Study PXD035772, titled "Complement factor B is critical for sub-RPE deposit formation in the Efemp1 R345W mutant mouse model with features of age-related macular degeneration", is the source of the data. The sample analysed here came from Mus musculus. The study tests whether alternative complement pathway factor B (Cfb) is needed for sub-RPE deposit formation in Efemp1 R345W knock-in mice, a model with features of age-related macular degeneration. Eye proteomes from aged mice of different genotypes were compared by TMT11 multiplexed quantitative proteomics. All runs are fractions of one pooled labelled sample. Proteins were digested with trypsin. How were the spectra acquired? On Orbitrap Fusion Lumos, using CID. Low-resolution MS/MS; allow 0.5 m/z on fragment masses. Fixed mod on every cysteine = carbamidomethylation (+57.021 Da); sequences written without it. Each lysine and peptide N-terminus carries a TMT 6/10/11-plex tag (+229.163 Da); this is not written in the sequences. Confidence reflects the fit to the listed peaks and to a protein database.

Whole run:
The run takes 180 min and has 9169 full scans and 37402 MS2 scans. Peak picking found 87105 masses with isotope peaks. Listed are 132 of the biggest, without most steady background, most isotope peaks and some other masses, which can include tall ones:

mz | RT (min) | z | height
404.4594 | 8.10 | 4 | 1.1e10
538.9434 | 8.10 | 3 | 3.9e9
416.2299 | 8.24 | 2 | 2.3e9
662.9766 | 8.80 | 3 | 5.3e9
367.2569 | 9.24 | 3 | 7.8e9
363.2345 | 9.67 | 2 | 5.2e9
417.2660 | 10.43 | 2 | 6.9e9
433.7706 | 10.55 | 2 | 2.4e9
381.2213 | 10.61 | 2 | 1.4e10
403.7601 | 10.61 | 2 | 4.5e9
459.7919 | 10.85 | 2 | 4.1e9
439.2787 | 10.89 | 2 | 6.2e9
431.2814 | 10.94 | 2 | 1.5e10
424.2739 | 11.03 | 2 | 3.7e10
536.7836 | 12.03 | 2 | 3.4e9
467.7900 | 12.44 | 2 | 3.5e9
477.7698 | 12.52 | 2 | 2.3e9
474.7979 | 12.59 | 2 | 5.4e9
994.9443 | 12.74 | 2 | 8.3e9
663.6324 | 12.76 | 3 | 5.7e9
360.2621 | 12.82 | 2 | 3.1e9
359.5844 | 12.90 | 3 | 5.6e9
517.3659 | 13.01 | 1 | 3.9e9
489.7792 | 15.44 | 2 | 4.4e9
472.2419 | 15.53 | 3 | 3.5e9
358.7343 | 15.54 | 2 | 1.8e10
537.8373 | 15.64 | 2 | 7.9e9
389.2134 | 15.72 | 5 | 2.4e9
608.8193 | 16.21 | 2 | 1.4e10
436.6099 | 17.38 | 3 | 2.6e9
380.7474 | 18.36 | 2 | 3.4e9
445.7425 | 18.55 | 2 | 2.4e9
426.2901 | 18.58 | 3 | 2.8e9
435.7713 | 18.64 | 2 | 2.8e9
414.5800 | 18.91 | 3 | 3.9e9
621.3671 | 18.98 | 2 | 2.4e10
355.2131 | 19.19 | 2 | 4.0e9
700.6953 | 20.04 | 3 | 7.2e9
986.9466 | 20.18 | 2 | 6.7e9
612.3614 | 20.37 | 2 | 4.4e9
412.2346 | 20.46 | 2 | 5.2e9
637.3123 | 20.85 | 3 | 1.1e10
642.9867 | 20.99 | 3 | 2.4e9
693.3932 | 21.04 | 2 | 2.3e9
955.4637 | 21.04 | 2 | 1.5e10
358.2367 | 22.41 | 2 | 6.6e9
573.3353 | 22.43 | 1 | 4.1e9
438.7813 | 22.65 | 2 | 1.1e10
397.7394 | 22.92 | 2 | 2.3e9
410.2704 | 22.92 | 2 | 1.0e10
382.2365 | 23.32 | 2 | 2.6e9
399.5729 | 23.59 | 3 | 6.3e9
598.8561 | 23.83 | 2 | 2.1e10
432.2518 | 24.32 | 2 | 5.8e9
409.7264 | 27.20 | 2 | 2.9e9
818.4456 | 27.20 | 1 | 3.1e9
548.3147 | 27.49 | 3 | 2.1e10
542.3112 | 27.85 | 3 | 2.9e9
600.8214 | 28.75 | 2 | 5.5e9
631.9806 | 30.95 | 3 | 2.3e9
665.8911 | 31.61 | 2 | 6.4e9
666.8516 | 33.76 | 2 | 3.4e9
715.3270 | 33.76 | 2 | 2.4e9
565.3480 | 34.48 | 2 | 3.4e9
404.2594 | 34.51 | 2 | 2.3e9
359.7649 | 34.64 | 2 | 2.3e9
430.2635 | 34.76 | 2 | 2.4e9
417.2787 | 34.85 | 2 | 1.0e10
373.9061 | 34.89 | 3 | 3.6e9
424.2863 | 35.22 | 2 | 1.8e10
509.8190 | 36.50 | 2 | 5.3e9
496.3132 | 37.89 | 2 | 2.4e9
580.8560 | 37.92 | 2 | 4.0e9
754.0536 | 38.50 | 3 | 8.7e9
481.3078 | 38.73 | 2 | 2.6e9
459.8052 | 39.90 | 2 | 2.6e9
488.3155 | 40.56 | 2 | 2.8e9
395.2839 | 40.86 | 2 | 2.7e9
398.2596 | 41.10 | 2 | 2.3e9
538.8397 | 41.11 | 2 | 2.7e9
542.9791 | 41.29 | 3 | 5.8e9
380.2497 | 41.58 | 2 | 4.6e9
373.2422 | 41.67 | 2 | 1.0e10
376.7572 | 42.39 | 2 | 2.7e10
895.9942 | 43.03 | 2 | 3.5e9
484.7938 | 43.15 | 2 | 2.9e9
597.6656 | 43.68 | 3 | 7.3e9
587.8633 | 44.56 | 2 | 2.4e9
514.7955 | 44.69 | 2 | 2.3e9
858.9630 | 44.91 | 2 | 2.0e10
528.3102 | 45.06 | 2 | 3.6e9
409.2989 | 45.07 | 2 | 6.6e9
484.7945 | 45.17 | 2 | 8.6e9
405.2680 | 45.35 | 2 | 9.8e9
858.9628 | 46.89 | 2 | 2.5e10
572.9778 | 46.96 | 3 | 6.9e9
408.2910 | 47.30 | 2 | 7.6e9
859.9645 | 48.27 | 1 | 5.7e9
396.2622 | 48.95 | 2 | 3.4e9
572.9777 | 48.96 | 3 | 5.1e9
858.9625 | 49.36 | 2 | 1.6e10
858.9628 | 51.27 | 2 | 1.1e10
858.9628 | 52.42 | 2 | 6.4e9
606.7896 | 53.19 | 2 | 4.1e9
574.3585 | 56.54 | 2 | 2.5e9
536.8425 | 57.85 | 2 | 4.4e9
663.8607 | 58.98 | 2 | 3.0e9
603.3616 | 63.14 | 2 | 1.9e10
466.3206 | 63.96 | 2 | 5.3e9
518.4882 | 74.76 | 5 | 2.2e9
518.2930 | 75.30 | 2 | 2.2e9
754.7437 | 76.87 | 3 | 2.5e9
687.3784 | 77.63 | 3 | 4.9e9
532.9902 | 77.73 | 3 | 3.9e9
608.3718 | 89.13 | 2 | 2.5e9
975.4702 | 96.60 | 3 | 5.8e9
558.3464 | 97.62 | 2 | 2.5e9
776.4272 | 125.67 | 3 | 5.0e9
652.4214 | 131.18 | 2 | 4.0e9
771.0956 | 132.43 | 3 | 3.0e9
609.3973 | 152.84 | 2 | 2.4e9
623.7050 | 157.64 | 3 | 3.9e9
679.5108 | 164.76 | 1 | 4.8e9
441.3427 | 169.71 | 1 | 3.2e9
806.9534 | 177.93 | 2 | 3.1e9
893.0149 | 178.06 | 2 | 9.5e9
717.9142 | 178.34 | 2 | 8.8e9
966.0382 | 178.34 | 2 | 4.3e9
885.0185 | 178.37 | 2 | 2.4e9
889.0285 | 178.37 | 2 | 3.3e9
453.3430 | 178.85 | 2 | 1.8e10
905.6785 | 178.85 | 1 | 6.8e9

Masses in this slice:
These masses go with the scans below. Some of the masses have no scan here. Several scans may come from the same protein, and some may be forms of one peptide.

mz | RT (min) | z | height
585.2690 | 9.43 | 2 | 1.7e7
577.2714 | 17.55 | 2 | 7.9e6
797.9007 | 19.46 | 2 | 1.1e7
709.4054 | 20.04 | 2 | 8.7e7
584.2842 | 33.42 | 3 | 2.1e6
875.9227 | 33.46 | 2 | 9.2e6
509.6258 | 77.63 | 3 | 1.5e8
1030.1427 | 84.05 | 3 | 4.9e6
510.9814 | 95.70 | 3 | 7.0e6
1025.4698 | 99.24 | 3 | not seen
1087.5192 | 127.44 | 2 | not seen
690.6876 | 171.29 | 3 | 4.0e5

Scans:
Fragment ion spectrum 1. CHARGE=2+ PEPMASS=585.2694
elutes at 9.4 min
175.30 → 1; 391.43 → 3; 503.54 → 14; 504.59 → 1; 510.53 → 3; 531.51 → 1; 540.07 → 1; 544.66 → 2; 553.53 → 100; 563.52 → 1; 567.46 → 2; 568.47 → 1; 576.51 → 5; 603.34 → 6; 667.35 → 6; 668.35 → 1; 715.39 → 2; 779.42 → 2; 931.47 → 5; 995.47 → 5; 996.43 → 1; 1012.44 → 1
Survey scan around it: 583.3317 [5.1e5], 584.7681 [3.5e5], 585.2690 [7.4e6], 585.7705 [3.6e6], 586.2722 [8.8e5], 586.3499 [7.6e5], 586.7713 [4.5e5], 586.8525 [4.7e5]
Suggested sequence: ASDM(ox)ETDR (prob. 0.90)
Protein: Cordon-bleu protein-like 1 (Cobll1, Q3UMF0)
Matched peaks: 175.30 is y1 | 391.43 is y3 | 503.54 is b3 | 504.59 is b3 M+1 | 576.51 is precursor-H2O^2 | 667.35 is y5 | 668.35 is y5 M+1 | 779.42 is b5 | 995.47 is b7 | 996.43 is b7 M+1

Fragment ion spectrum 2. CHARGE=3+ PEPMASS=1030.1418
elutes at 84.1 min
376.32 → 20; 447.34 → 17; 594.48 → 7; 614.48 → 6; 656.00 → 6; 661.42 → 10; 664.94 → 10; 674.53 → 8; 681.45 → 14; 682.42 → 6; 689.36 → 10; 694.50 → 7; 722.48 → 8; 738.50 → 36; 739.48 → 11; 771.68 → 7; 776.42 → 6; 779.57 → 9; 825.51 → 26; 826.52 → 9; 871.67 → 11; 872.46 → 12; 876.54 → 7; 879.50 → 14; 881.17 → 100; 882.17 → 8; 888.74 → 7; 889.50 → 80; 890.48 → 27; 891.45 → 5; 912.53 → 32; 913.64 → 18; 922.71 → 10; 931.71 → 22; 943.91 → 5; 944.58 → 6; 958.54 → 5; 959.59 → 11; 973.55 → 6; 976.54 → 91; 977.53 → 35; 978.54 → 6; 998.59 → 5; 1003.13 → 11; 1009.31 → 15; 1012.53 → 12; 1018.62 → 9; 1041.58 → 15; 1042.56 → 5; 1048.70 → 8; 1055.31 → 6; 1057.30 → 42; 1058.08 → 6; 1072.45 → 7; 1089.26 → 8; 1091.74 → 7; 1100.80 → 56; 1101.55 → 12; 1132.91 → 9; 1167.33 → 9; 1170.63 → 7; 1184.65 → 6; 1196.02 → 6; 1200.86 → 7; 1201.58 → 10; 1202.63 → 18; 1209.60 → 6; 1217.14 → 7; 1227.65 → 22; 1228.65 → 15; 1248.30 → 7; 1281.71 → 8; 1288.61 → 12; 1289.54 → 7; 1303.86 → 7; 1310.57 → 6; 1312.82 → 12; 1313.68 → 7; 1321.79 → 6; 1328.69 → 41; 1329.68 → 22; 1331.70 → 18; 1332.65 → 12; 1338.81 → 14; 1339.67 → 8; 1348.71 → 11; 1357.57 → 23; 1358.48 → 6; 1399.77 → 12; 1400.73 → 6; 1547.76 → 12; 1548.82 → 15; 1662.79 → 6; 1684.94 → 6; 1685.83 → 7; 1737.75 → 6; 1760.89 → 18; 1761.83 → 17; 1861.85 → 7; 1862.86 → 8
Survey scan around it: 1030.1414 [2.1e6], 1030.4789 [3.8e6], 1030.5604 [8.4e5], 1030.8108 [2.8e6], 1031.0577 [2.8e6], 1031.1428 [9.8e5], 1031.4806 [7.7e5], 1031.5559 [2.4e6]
Suggested sequence: SENESLSPEESENVTGEESSGSM(ox)AK (prob. 0.99)
Protein: Actin-histidine N-methyltransferase (Setd3, Q91WC0)
Matched peaks: 376.32 is y1 | 447.34 is y2 | 594.48 is y3 | 614.48 is y10^2 | 661.42 is a4 | 664.94 is y11^2 | 681.45 is y4 | 682.42 is y4 M+1 | 689.36 is b4 | 738.50 is y5 | 739.48 is y5 M+1 | 771.68 is y13^2 | 776.42 is b5 | 825.51 is y6 | 826.52 is y6 M+1 | 879.50 is y15^2 | 881.17 is b14^2 | 889.50 is b6 | 890.48 is b6 M+1 | 912.53 is y7 | 913.64 is y7 M+1 | 922.71 is b15-H2O^2 | 931.71 is b15^2 | 943.91 is y16^2 | 958.54 is b7-H2O | 976.54 is b7 | 977.53 is b7 M+1 | 1041.58 is y8 | 1042.56 is y8 M+1 | 1057.30 is y18^2 | 1089.26 is b18^2 | 1091.74 is y19-H2O^2 | 1100.80 is y19^2 | 1132.91 is b19^2 | 1167.33 is b20-H2O^2 | 1170.63 is y9 | 1184.65 is b9-H2O | 1200.86 is y21^2 | 1202.63 is b9 | 1209.60 is y10-H2O | 1227.65 is y10 | 1228.65 is y10 M+1 | 1248.30 is b22^2 | 1312.82 is b23-H2O^2 | 1321.79 is b23^2 | 1328.69 is y11 | 1329.68 is y11 M+1 | 1331.70 is b10 | 1332.65 is b10 M+1 | 1357.57 is b24^2 | 1547.76 is b12 | 1760.89 is b14 | 1761.83 is b14 M+1 | 1861.85 is b15 | 1862.86 is b15 M+1

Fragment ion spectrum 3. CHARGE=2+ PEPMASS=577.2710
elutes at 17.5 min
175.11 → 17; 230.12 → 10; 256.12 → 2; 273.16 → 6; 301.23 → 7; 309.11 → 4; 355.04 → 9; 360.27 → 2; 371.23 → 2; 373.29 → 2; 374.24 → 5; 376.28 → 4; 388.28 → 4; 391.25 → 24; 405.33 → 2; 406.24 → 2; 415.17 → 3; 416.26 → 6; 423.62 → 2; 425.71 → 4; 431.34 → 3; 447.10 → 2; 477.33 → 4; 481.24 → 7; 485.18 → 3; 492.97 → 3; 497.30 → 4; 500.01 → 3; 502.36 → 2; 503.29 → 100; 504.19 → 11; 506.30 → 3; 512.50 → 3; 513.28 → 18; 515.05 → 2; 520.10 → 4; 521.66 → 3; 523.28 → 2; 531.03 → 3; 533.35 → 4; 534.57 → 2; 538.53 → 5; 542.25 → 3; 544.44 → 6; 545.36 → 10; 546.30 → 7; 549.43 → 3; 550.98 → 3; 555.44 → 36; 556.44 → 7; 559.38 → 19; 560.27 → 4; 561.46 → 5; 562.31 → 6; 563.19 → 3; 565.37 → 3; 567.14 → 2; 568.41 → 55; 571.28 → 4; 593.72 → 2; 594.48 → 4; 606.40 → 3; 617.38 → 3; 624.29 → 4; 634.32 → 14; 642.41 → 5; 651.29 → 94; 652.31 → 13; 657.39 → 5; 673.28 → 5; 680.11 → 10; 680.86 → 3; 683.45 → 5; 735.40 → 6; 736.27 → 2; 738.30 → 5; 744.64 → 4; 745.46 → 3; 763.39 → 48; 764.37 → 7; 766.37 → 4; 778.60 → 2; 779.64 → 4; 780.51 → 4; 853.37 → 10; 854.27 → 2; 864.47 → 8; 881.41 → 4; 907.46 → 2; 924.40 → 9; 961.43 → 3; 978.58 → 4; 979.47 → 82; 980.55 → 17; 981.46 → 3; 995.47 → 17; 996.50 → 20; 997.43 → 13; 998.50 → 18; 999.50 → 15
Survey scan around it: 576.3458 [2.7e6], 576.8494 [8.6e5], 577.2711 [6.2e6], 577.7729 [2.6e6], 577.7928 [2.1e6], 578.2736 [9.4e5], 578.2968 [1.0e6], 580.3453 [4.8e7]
Relative to scan 1, this peptide measures about 16.00 Da lighter. Shared peaks include scan 1's b3, y1 and y3. Moved by the same mass: that scan's b5 to 763.39, b7 to 979.47, y5 to 651.29.
Suggested sequence: ASDMETDR (prob. 0.99)
Protein: Cordon-bleu protein-like 1 (Cobll1, Q3UMF0)
Matched peaks: 175.11 is y1 | 301.23 is b1 | 360.27 is a2 | 374.24 is y3-NH3 | 388.28 is b2 | 391.25 is y3 | 485.18 is b3-H2O | 503.29 is b3 | 504.19 is b3 M+1 | 568.41 is precursor-H2O^2 | 634.32 is b4 | 651.29 is y5 | 652.31 is y5 M+1 | 763.39 is b5 | 764.37 is b5 M+1 | 766.37 is y6 | 853.37 is y7 | 854.27 is y7 M+1 | 864.47 is b6 | 961.43 is b7-H2O | 979.47 is b7 | 980.55 is b7 M+1

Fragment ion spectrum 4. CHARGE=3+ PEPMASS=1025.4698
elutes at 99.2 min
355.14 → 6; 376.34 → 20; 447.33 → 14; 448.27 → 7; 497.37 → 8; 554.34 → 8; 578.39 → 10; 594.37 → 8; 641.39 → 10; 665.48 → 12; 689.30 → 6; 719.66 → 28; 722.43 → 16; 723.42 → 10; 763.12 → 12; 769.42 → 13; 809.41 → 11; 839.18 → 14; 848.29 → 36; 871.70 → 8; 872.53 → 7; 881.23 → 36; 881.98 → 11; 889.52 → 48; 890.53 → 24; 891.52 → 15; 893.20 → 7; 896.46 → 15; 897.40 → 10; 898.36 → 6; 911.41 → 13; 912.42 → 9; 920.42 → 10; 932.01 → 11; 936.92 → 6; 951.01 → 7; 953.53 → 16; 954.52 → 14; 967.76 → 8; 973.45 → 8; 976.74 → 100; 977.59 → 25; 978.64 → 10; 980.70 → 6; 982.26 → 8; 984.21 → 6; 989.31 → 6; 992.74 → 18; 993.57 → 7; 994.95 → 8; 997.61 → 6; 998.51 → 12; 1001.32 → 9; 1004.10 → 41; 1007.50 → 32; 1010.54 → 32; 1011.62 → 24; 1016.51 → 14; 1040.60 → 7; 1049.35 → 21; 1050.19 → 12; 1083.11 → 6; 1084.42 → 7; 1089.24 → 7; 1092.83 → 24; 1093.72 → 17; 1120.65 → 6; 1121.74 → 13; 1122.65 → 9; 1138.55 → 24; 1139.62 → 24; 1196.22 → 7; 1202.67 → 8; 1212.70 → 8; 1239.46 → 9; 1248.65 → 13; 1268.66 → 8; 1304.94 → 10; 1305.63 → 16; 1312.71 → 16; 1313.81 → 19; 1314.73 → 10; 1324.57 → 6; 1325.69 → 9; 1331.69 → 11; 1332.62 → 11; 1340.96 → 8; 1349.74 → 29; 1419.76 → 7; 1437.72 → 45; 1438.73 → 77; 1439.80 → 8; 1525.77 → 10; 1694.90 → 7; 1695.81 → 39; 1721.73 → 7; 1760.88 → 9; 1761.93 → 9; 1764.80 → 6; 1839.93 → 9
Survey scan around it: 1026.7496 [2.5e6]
Suggested sequence: SENESLSPEESEN(deam)VTGEESSGSMAK as its M+1 isotope (prob. 0.65); alternatively SEN(deam)ESLSPEESENVTGEESSGSMAK as its M+1 isotope (prob. 0.25)
Protein: Actin-histidine N-methyltransferase (Setd3, Q91WC0)
Matched peaks (first sequence): 376.34 is y1 | 447.33 is y2 | 578.39 is y3 | 665.48 is y4 | 689.30 is b4 | 722.43 is y5 | 809.41 is y6 | 881.23 is b14^2 | 889.52 is b6 | 890.53 is b6 M+1 | 896.46 is y7 | 897.40 is y7 M+1 | 932.01 is b15^2 | 1001.32 is y17^2 | 1040.60 is y18-H2O^2 | 1196.22 is b21-H2O^2 | 1202.67 is b9 | 1248.65 is b22^2 or y22-H2O^2 | 1312.71 is y11 | 1331.69 is b10 | 1332.62 is b10 M+1 | 1349.74 is b24^2

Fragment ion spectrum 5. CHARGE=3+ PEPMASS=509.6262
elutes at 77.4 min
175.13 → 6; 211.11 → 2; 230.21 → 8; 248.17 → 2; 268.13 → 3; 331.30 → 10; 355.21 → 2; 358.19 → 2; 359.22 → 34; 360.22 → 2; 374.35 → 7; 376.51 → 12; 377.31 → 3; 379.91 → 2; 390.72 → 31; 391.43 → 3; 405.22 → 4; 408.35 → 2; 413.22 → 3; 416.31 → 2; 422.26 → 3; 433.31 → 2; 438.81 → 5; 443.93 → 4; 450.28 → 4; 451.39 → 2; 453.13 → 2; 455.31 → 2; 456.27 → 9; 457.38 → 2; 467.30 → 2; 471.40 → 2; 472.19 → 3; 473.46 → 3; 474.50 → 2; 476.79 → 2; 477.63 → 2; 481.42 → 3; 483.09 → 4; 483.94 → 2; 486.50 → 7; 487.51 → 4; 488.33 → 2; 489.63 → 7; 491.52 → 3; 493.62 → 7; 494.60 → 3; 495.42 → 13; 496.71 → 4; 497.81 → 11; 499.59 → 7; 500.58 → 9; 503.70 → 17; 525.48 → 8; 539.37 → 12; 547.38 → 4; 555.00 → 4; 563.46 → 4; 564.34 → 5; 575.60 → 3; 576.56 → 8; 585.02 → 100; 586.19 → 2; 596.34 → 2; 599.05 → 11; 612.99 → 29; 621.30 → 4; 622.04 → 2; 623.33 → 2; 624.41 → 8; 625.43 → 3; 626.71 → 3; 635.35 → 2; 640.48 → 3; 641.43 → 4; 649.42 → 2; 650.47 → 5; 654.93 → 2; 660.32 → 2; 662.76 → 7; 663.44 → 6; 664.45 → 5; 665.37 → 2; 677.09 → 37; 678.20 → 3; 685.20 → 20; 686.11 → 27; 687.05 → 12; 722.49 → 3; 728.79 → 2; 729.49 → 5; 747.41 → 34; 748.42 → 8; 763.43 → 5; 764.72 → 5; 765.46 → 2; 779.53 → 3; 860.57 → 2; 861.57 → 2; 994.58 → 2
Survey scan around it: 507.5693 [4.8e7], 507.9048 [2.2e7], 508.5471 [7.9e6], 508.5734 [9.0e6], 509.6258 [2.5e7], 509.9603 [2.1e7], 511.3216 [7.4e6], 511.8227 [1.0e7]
Suggested sequence: EPPARPSLFQR (prob. 0.99)
Protein: Cartilage intermediate layer protein 2 (Cilp2, D3Z7H8)
Matched peaks: 175.13 is y1 | 331.30 is a1 | 359.22 is b1 | 360.22 is b1 M+1 | 390.72 is b5^2 | 450.28 is y3 | 456.27 is b2 | 457.38 is b2 M+1 | 503.70 is precursor-H2O^3 | 539.37 is b8^2 | 563.46 is y4 | 585.02 is y10^2 | 612.99 is b9^2 | 624.41 is b4 | 625.43 is b4 M+1 | 650.47 is y5 | 677.09 is b10^2 | 747.41 is y6 | 748.42 is y6 M+1

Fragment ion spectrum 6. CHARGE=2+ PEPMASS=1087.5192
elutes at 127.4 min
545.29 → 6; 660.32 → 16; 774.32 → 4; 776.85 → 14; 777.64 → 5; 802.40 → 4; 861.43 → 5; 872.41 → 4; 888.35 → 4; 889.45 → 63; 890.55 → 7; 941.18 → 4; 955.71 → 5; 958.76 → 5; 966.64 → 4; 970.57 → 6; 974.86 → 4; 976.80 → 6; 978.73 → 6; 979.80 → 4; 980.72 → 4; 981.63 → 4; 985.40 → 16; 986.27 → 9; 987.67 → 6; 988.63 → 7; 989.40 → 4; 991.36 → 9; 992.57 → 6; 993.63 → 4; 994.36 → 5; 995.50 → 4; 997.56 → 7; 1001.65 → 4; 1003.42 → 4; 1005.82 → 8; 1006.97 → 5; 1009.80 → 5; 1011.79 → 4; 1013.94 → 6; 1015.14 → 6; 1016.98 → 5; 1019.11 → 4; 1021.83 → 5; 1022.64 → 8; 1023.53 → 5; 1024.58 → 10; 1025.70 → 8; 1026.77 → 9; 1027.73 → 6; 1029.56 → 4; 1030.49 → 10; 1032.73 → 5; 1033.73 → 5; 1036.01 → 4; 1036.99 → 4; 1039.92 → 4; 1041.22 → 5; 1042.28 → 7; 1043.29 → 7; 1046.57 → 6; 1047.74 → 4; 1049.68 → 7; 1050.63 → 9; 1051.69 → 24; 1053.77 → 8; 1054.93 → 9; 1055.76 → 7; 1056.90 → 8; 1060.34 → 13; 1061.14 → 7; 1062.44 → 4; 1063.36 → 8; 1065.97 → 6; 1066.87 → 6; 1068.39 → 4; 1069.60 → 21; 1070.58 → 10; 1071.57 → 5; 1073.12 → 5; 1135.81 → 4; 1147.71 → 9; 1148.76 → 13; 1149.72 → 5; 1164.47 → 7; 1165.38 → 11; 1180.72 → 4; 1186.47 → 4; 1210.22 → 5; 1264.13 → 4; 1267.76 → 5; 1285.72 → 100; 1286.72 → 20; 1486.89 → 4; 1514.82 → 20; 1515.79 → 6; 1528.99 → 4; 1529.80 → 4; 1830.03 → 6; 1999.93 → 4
Suggested sequence: DAEDNDPSLSVAAVAEADR (prob. 0.99)
Protein: MICAL-like protein 1 (Micall1, Q8BGT6)
Matched peaks: 545.29 is b3 | 660.32 is b4 or y6 | 774.32 is b5 | 802.40 is y8 | 861.43 is a6 | 872.41 is b6-NH3 | 889.45 is b6 | 890.55 is b6 M+1 | 970.57 is y10-H2O | 988.63 is y10 | 1267.76 is y13-H2O | 1285.72 is y13 | 1286.72 is y13 M+1 | 1514.82 is y15 | 1515.79 is y15 M+1 | 1830.03 is y18 | 1999.93 is b18

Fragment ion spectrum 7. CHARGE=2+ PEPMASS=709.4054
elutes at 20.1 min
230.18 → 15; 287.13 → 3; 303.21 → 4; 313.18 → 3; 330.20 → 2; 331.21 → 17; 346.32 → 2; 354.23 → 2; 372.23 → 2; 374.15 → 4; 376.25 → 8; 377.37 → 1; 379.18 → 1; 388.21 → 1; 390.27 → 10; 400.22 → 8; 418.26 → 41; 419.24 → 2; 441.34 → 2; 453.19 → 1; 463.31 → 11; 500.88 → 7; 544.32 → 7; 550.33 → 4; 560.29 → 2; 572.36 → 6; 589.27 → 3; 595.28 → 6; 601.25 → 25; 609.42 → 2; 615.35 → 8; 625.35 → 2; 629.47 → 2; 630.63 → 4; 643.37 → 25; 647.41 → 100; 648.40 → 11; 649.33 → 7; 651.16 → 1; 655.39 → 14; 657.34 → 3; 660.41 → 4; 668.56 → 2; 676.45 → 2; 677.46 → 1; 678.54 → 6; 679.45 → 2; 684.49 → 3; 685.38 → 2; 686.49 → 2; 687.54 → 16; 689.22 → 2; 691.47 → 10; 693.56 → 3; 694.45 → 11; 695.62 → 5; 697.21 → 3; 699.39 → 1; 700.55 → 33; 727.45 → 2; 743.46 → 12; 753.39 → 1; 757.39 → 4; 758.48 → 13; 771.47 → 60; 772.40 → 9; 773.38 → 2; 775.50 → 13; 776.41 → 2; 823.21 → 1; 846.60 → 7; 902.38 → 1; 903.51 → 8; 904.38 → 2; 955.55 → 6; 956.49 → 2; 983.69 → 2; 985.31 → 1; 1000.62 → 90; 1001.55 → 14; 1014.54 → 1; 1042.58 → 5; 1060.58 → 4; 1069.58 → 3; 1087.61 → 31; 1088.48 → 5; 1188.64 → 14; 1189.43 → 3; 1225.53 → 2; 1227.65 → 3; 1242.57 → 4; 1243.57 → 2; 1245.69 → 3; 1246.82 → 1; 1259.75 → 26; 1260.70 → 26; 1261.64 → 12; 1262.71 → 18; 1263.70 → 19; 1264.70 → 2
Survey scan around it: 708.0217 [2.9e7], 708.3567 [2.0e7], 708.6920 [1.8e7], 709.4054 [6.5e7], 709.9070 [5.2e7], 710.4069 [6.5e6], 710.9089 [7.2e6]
Suggested sequence: TSPGAQPSSK (prob. 0.99)
Protein: Mucin-4 (Muc4, Q8JZM8)
Matched peaks: 303.21 is a1 | 331.21 is b1 | 376.25 is y1 | 377.37 is y1 M+1 | 390.27 is a2 | 400.22 is b2-H2O | 418.26 is b2 | 419.24 is b2 M+1 | 463.31 is y2 | 500.88 is y8^2 | 550.33 is y3 | 572.36 is b4 | 615.35 is a5 | 629.47 is y4-H2O | 643.37 is b5 | 647.41 is y4 | 648.40 is y4 M+1 | 700.55 is precursor-H2O^2 | 743.46 is a6 | 757.39 is y5-H2O | 758.48 is y5-NH3 | 771.47 is b6 | 772.40 is b6 M+1 | 775.50 is y5 | 776.41 is y5 M+1 | 846.60 is y6 | 903.51 is y7 | 904.38 is y7 M+1 | 955.55 is b8 | 956.49 is b8 M+1 | 1000.62 is y8 | 1001.55 is y8 M+1 | 1042.58 is b9 | 1069.58 is y9-H2O | 1087.61 is y9 | 1088.48 is y9 M+1

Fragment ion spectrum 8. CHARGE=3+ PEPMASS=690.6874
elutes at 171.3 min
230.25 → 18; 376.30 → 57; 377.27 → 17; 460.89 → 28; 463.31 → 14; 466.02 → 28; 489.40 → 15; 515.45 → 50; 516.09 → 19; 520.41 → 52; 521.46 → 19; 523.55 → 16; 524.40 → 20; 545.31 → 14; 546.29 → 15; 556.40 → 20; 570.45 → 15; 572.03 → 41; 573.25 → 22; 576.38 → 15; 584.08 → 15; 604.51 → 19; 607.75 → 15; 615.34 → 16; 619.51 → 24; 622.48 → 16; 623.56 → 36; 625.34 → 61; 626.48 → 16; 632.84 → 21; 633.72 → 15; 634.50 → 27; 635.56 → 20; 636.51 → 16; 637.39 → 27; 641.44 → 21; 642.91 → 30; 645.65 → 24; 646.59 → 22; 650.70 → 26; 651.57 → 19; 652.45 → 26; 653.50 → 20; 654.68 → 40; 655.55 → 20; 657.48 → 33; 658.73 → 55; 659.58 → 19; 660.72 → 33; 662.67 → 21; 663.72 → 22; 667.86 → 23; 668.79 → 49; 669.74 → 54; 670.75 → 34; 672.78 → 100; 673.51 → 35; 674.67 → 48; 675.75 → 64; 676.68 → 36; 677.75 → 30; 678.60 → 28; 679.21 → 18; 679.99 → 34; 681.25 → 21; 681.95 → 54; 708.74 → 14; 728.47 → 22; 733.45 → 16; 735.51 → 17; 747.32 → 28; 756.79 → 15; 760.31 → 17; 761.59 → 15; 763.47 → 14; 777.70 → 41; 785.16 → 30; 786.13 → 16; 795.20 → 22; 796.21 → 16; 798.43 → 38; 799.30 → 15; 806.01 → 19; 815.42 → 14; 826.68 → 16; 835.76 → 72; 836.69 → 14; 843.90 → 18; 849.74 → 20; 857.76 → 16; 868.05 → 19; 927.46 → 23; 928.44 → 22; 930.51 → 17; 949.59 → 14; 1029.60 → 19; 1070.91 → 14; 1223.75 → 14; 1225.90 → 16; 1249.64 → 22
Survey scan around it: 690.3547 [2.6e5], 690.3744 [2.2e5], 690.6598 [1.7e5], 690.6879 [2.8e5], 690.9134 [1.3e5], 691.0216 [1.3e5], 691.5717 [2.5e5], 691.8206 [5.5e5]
Suggested sequence: ICAVQEVIEDCM(ox)K as its M+1 isotope (prob. 0.80)
Protein: BAG family molecular chaperone regulator 5 (Bag5, Q8CI32), if the peptide is right
Matched peaks: 376.30 is y1 | 377.27 is y1 M+1 | 466.02 is b6^2 | 515.45 is b7^2 | 523.55 is y2 | 546.29 is a3 | 556.40 is b3-H2O | 570.45 is y7^2 | 572.03 is b8^2 | 673.51 is b4 | 798.43 is y4 | 799.30 is y4 M+1 | 927.46 is y5 | 930.51 is b6 | 1029.60 is b7

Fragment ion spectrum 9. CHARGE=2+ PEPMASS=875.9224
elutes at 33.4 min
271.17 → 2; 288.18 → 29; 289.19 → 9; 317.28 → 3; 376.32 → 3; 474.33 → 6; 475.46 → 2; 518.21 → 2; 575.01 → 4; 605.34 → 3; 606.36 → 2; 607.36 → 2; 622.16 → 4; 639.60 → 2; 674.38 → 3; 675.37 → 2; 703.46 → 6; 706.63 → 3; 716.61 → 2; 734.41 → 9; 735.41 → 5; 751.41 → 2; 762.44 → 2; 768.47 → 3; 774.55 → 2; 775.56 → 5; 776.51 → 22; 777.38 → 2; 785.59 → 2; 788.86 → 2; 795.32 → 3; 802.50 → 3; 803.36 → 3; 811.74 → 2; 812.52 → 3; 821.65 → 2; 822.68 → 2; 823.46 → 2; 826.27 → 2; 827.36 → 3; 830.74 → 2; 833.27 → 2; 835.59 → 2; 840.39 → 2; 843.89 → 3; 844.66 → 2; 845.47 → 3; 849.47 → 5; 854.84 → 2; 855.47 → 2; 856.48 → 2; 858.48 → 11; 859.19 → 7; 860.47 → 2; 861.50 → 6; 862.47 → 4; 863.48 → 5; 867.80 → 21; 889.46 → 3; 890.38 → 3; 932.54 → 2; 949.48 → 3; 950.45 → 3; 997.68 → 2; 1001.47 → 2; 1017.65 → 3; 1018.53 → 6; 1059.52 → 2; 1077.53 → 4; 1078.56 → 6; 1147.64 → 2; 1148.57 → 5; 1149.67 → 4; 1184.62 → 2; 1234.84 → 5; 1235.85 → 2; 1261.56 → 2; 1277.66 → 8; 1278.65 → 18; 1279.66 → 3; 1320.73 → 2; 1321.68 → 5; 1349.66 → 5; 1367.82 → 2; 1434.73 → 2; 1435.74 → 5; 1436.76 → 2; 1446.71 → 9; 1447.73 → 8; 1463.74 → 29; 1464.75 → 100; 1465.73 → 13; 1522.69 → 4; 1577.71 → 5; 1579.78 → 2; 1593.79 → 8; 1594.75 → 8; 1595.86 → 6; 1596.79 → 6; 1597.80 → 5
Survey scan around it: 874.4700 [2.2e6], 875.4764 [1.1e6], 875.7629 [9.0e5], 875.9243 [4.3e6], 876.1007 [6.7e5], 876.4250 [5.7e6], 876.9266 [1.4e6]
Suggested sequence: SNSSEQSQAEADLR (prob. 0.99)
Protein: Cingulin-like protein 1 (Cgnl1, Q6AW69)
Matched peaks: 271.17 is y2-NH3 | 288.18 is y2 | 317.28 is b1 | 474.33 is y4 | 475.46 is y4 M+1 | 605.34 is b4 | 606.36 is b4 M+1 | 674.38 is y6 | 734.41 is b5 | 735.41 is b5 M+1 | 802.50 is y7 | 845.47 is b6-NH3 | 862.47 is b6 | 867.80 is precursor-NH3^2 | 889.46 is y8 | 949.48 is b7 | 1017.65 is y9 | 1059.52 is b8-H2O | 1077.53 is b8 | 1148.57 is b9 | 1149.67 is b9 M+1 | 1277.66 is b10 | 1434.73 is y13 | 1435.74 is a12 | 1446.71 is b12-NH3 | 1447.73 is b12-NH3 M+1 | 1463.74 is b12

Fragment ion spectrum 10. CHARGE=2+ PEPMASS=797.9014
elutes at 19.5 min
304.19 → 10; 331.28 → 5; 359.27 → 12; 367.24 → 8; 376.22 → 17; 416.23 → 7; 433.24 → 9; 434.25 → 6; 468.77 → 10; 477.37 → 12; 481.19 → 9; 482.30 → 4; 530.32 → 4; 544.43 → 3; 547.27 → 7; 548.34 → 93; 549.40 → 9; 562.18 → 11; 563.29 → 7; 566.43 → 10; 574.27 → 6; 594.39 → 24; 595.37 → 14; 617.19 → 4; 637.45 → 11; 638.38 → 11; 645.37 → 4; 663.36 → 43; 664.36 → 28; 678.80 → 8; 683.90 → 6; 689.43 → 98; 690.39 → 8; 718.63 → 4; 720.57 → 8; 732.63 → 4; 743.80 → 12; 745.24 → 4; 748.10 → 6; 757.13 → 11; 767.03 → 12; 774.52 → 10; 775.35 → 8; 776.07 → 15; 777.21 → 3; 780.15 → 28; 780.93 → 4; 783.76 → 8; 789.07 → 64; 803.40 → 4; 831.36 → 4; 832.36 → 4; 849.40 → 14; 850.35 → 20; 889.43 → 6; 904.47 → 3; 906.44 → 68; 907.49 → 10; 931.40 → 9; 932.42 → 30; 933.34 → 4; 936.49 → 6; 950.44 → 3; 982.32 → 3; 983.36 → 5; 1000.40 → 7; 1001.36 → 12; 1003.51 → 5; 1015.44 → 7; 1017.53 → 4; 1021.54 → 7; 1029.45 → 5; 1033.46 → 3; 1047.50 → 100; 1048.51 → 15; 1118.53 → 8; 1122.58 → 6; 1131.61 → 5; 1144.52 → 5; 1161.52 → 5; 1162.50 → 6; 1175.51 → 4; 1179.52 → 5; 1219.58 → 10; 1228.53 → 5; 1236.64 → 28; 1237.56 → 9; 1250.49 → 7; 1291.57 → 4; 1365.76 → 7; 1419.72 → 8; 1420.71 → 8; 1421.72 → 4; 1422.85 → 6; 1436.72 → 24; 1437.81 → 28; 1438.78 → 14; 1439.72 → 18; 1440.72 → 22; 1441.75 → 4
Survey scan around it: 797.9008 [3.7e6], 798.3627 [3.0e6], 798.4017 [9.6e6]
Suggested sequence: EGGTDNEDATK (prob. 0.99)
Protein: Cingulin-like protein 1 (Cgnl1, Q6AW69)
Matched peaks: 331.28 is a1 | 359.27 is b1 | 376.22 is y1 | 416.23 is b2 | 477.37 is y2 | 530.32 is y3-H2O | 548.34 is y3 | 549.40 is y3 M+1 | 574.27 is b4 | 645.37 is y4-H2O | 663.36 is y4 | 689.43 is b5 | 690.39 is b5 M+1 | 774.52 is y5-H2O | 789.07 is precursor-H2O^2 | 803.40 is b6 | 889.43 is y6-NH3 | 904.47 is a7 | 906.44 is y6 | 907.49 is y6 M+1 | 932.42 is b7 | 933.34 is b7 M+1 | 1003.51 is y7-H2O | 1021.54 is y7 | 1029.45 is b8-H2O | 1047.50 is b8 | 1048.51 is b8 M+1 | 1118.53 is b9 | 1122.58 is y8 | 1161.52 is y9-H2O | 1162.50 is y9-NH3 | 1179.52 is y9 | 1219.58 is b10 | 1236.64 is y10 | 1237.56 is y10 M+1

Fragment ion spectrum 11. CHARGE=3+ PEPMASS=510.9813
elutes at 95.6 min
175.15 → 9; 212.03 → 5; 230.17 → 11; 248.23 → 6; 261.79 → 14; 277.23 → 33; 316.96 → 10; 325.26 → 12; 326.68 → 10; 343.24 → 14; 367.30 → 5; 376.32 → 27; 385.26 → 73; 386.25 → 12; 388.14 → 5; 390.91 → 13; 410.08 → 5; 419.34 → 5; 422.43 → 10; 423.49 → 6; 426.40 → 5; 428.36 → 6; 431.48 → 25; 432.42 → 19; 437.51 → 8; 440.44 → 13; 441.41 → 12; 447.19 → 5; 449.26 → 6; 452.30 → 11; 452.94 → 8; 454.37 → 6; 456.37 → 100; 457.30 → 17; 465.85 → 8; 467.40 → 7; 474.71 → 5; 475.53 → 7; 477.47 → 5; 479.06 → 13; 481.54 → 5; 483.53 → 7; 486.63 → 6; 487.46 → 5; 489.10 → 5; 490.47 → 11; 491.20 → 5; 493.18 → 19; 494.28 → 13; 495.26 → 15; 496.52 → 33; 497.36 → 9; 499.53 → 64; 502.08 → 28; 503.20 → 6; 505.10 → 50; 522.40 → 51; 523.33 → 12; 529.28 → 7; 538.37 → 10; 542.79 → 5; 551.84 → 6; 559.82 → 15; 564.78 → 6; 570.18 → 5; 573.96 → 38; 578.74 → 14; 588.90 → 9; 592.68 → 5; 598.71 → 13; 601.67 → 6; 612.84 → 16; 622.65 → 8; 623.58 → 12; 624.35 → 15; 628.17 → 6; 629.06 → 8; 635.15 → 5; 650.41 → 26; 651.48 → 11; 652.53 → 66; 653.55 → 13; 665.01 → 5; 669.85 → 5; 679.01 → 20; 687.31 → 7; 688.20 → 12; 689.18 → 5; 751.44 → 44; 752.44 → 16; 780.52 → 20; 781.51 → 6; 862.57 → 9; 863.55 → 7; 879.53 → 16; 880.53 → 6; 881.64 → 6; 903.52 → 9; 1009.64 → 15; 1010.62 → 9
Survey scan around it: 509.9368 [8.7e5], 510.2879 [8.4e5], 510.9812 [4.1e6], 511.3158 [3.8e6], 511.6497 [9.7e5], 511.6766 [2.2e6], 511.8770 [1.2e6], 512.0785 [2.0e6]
Suggested sequence: LIPVQTQHPIR (prob. 0.99)
Protein: Glucose-6-phosphate isomerase (Gpi, P06745)
Matched peaks: 175.15 is y1 | 261.79 is y4^2 | 277.23 is b3^2 | 343.24 is b1 | 376.32 is y6^2 | 385.26 is y3 | 386.25 is y3 M+1 | 390.91 is b5^2 | 428.36 is a2 | 440.44 is y7^2 | 456.37 is b2 | 457.30 is b2 M+1 | 496.52 is b7-H2O^2 | 522.40 is y4 | 523.33 is y4 M+1 | 538.37 is y9^2 | 573.96 is b8^2 | 622.65 is b9^2 | 650.41 is y5 | 651.48 is y5 M+1 | 652.53 is b4 | 653.55 is b4 M+1 | 679.01 is b10^2 | 751.44 is y6 | 752.44 is y6 M+1 | 780.52 is b5 | 781.51 is b5 M+1 | 879.53 is y7 | 880.53 is y7 M+1 | 881.64 is b6 | 1009.64 is b7 | 1010.62 is b7 M+1

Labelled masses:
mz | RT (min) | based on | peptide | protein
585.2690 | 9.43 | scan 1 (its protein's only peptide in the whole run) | ASDM(ox)ETDR | Cobll1 (rests on one peptide)
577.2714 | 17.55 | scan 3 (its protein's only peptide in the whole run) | ASDMETDR | Cobll1 (rests on one peptide)
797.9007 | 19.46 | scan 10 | EGGTDNEDATK | Cgnl1
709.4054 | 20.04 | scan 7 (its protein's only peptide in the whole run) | TSPGAQPSSK | Muc4 (rests on one peptide)
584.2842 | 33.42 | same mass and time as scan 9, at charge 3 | SNSSEQSQAEADLR | Cgnl1
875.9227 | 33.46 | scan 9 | SNSSEQSQAEADLR | Cgnl1
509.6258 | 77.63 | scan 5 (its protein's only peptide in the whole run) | EPPARPSLFQR | Cilp2 (rests on one peptide)
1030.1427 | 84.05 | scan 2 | SENESLSPEESENVTGEESSGSM(ox)AK | Setd3
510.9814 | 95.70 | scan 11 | LIPVQTQHPIR | Gpi
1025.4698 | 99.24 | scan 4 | SENESLSPEESEN(deam)VTGEESSGSMAK as its M+1 isotope (uncertain) | Setd3
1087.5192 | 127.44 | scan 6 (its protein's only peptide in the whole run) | DAEDNDPSLSVAAVAEADR | Micall1 (rests on one peptide)
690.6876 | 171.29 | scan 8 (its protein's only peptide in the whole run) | ICAVQEVIEDCM(ox)K as its M+1 isotope (uncertain) | Bag5, if the peptide is right (rests on one peptide)

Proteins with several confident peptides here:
- Scans 9 and 10: 2 peptides of Cingulin-like protein 1 (Cgnl1, Q6AW69). These scans cover residues 561-571 and 806-819 of its 1297 residues.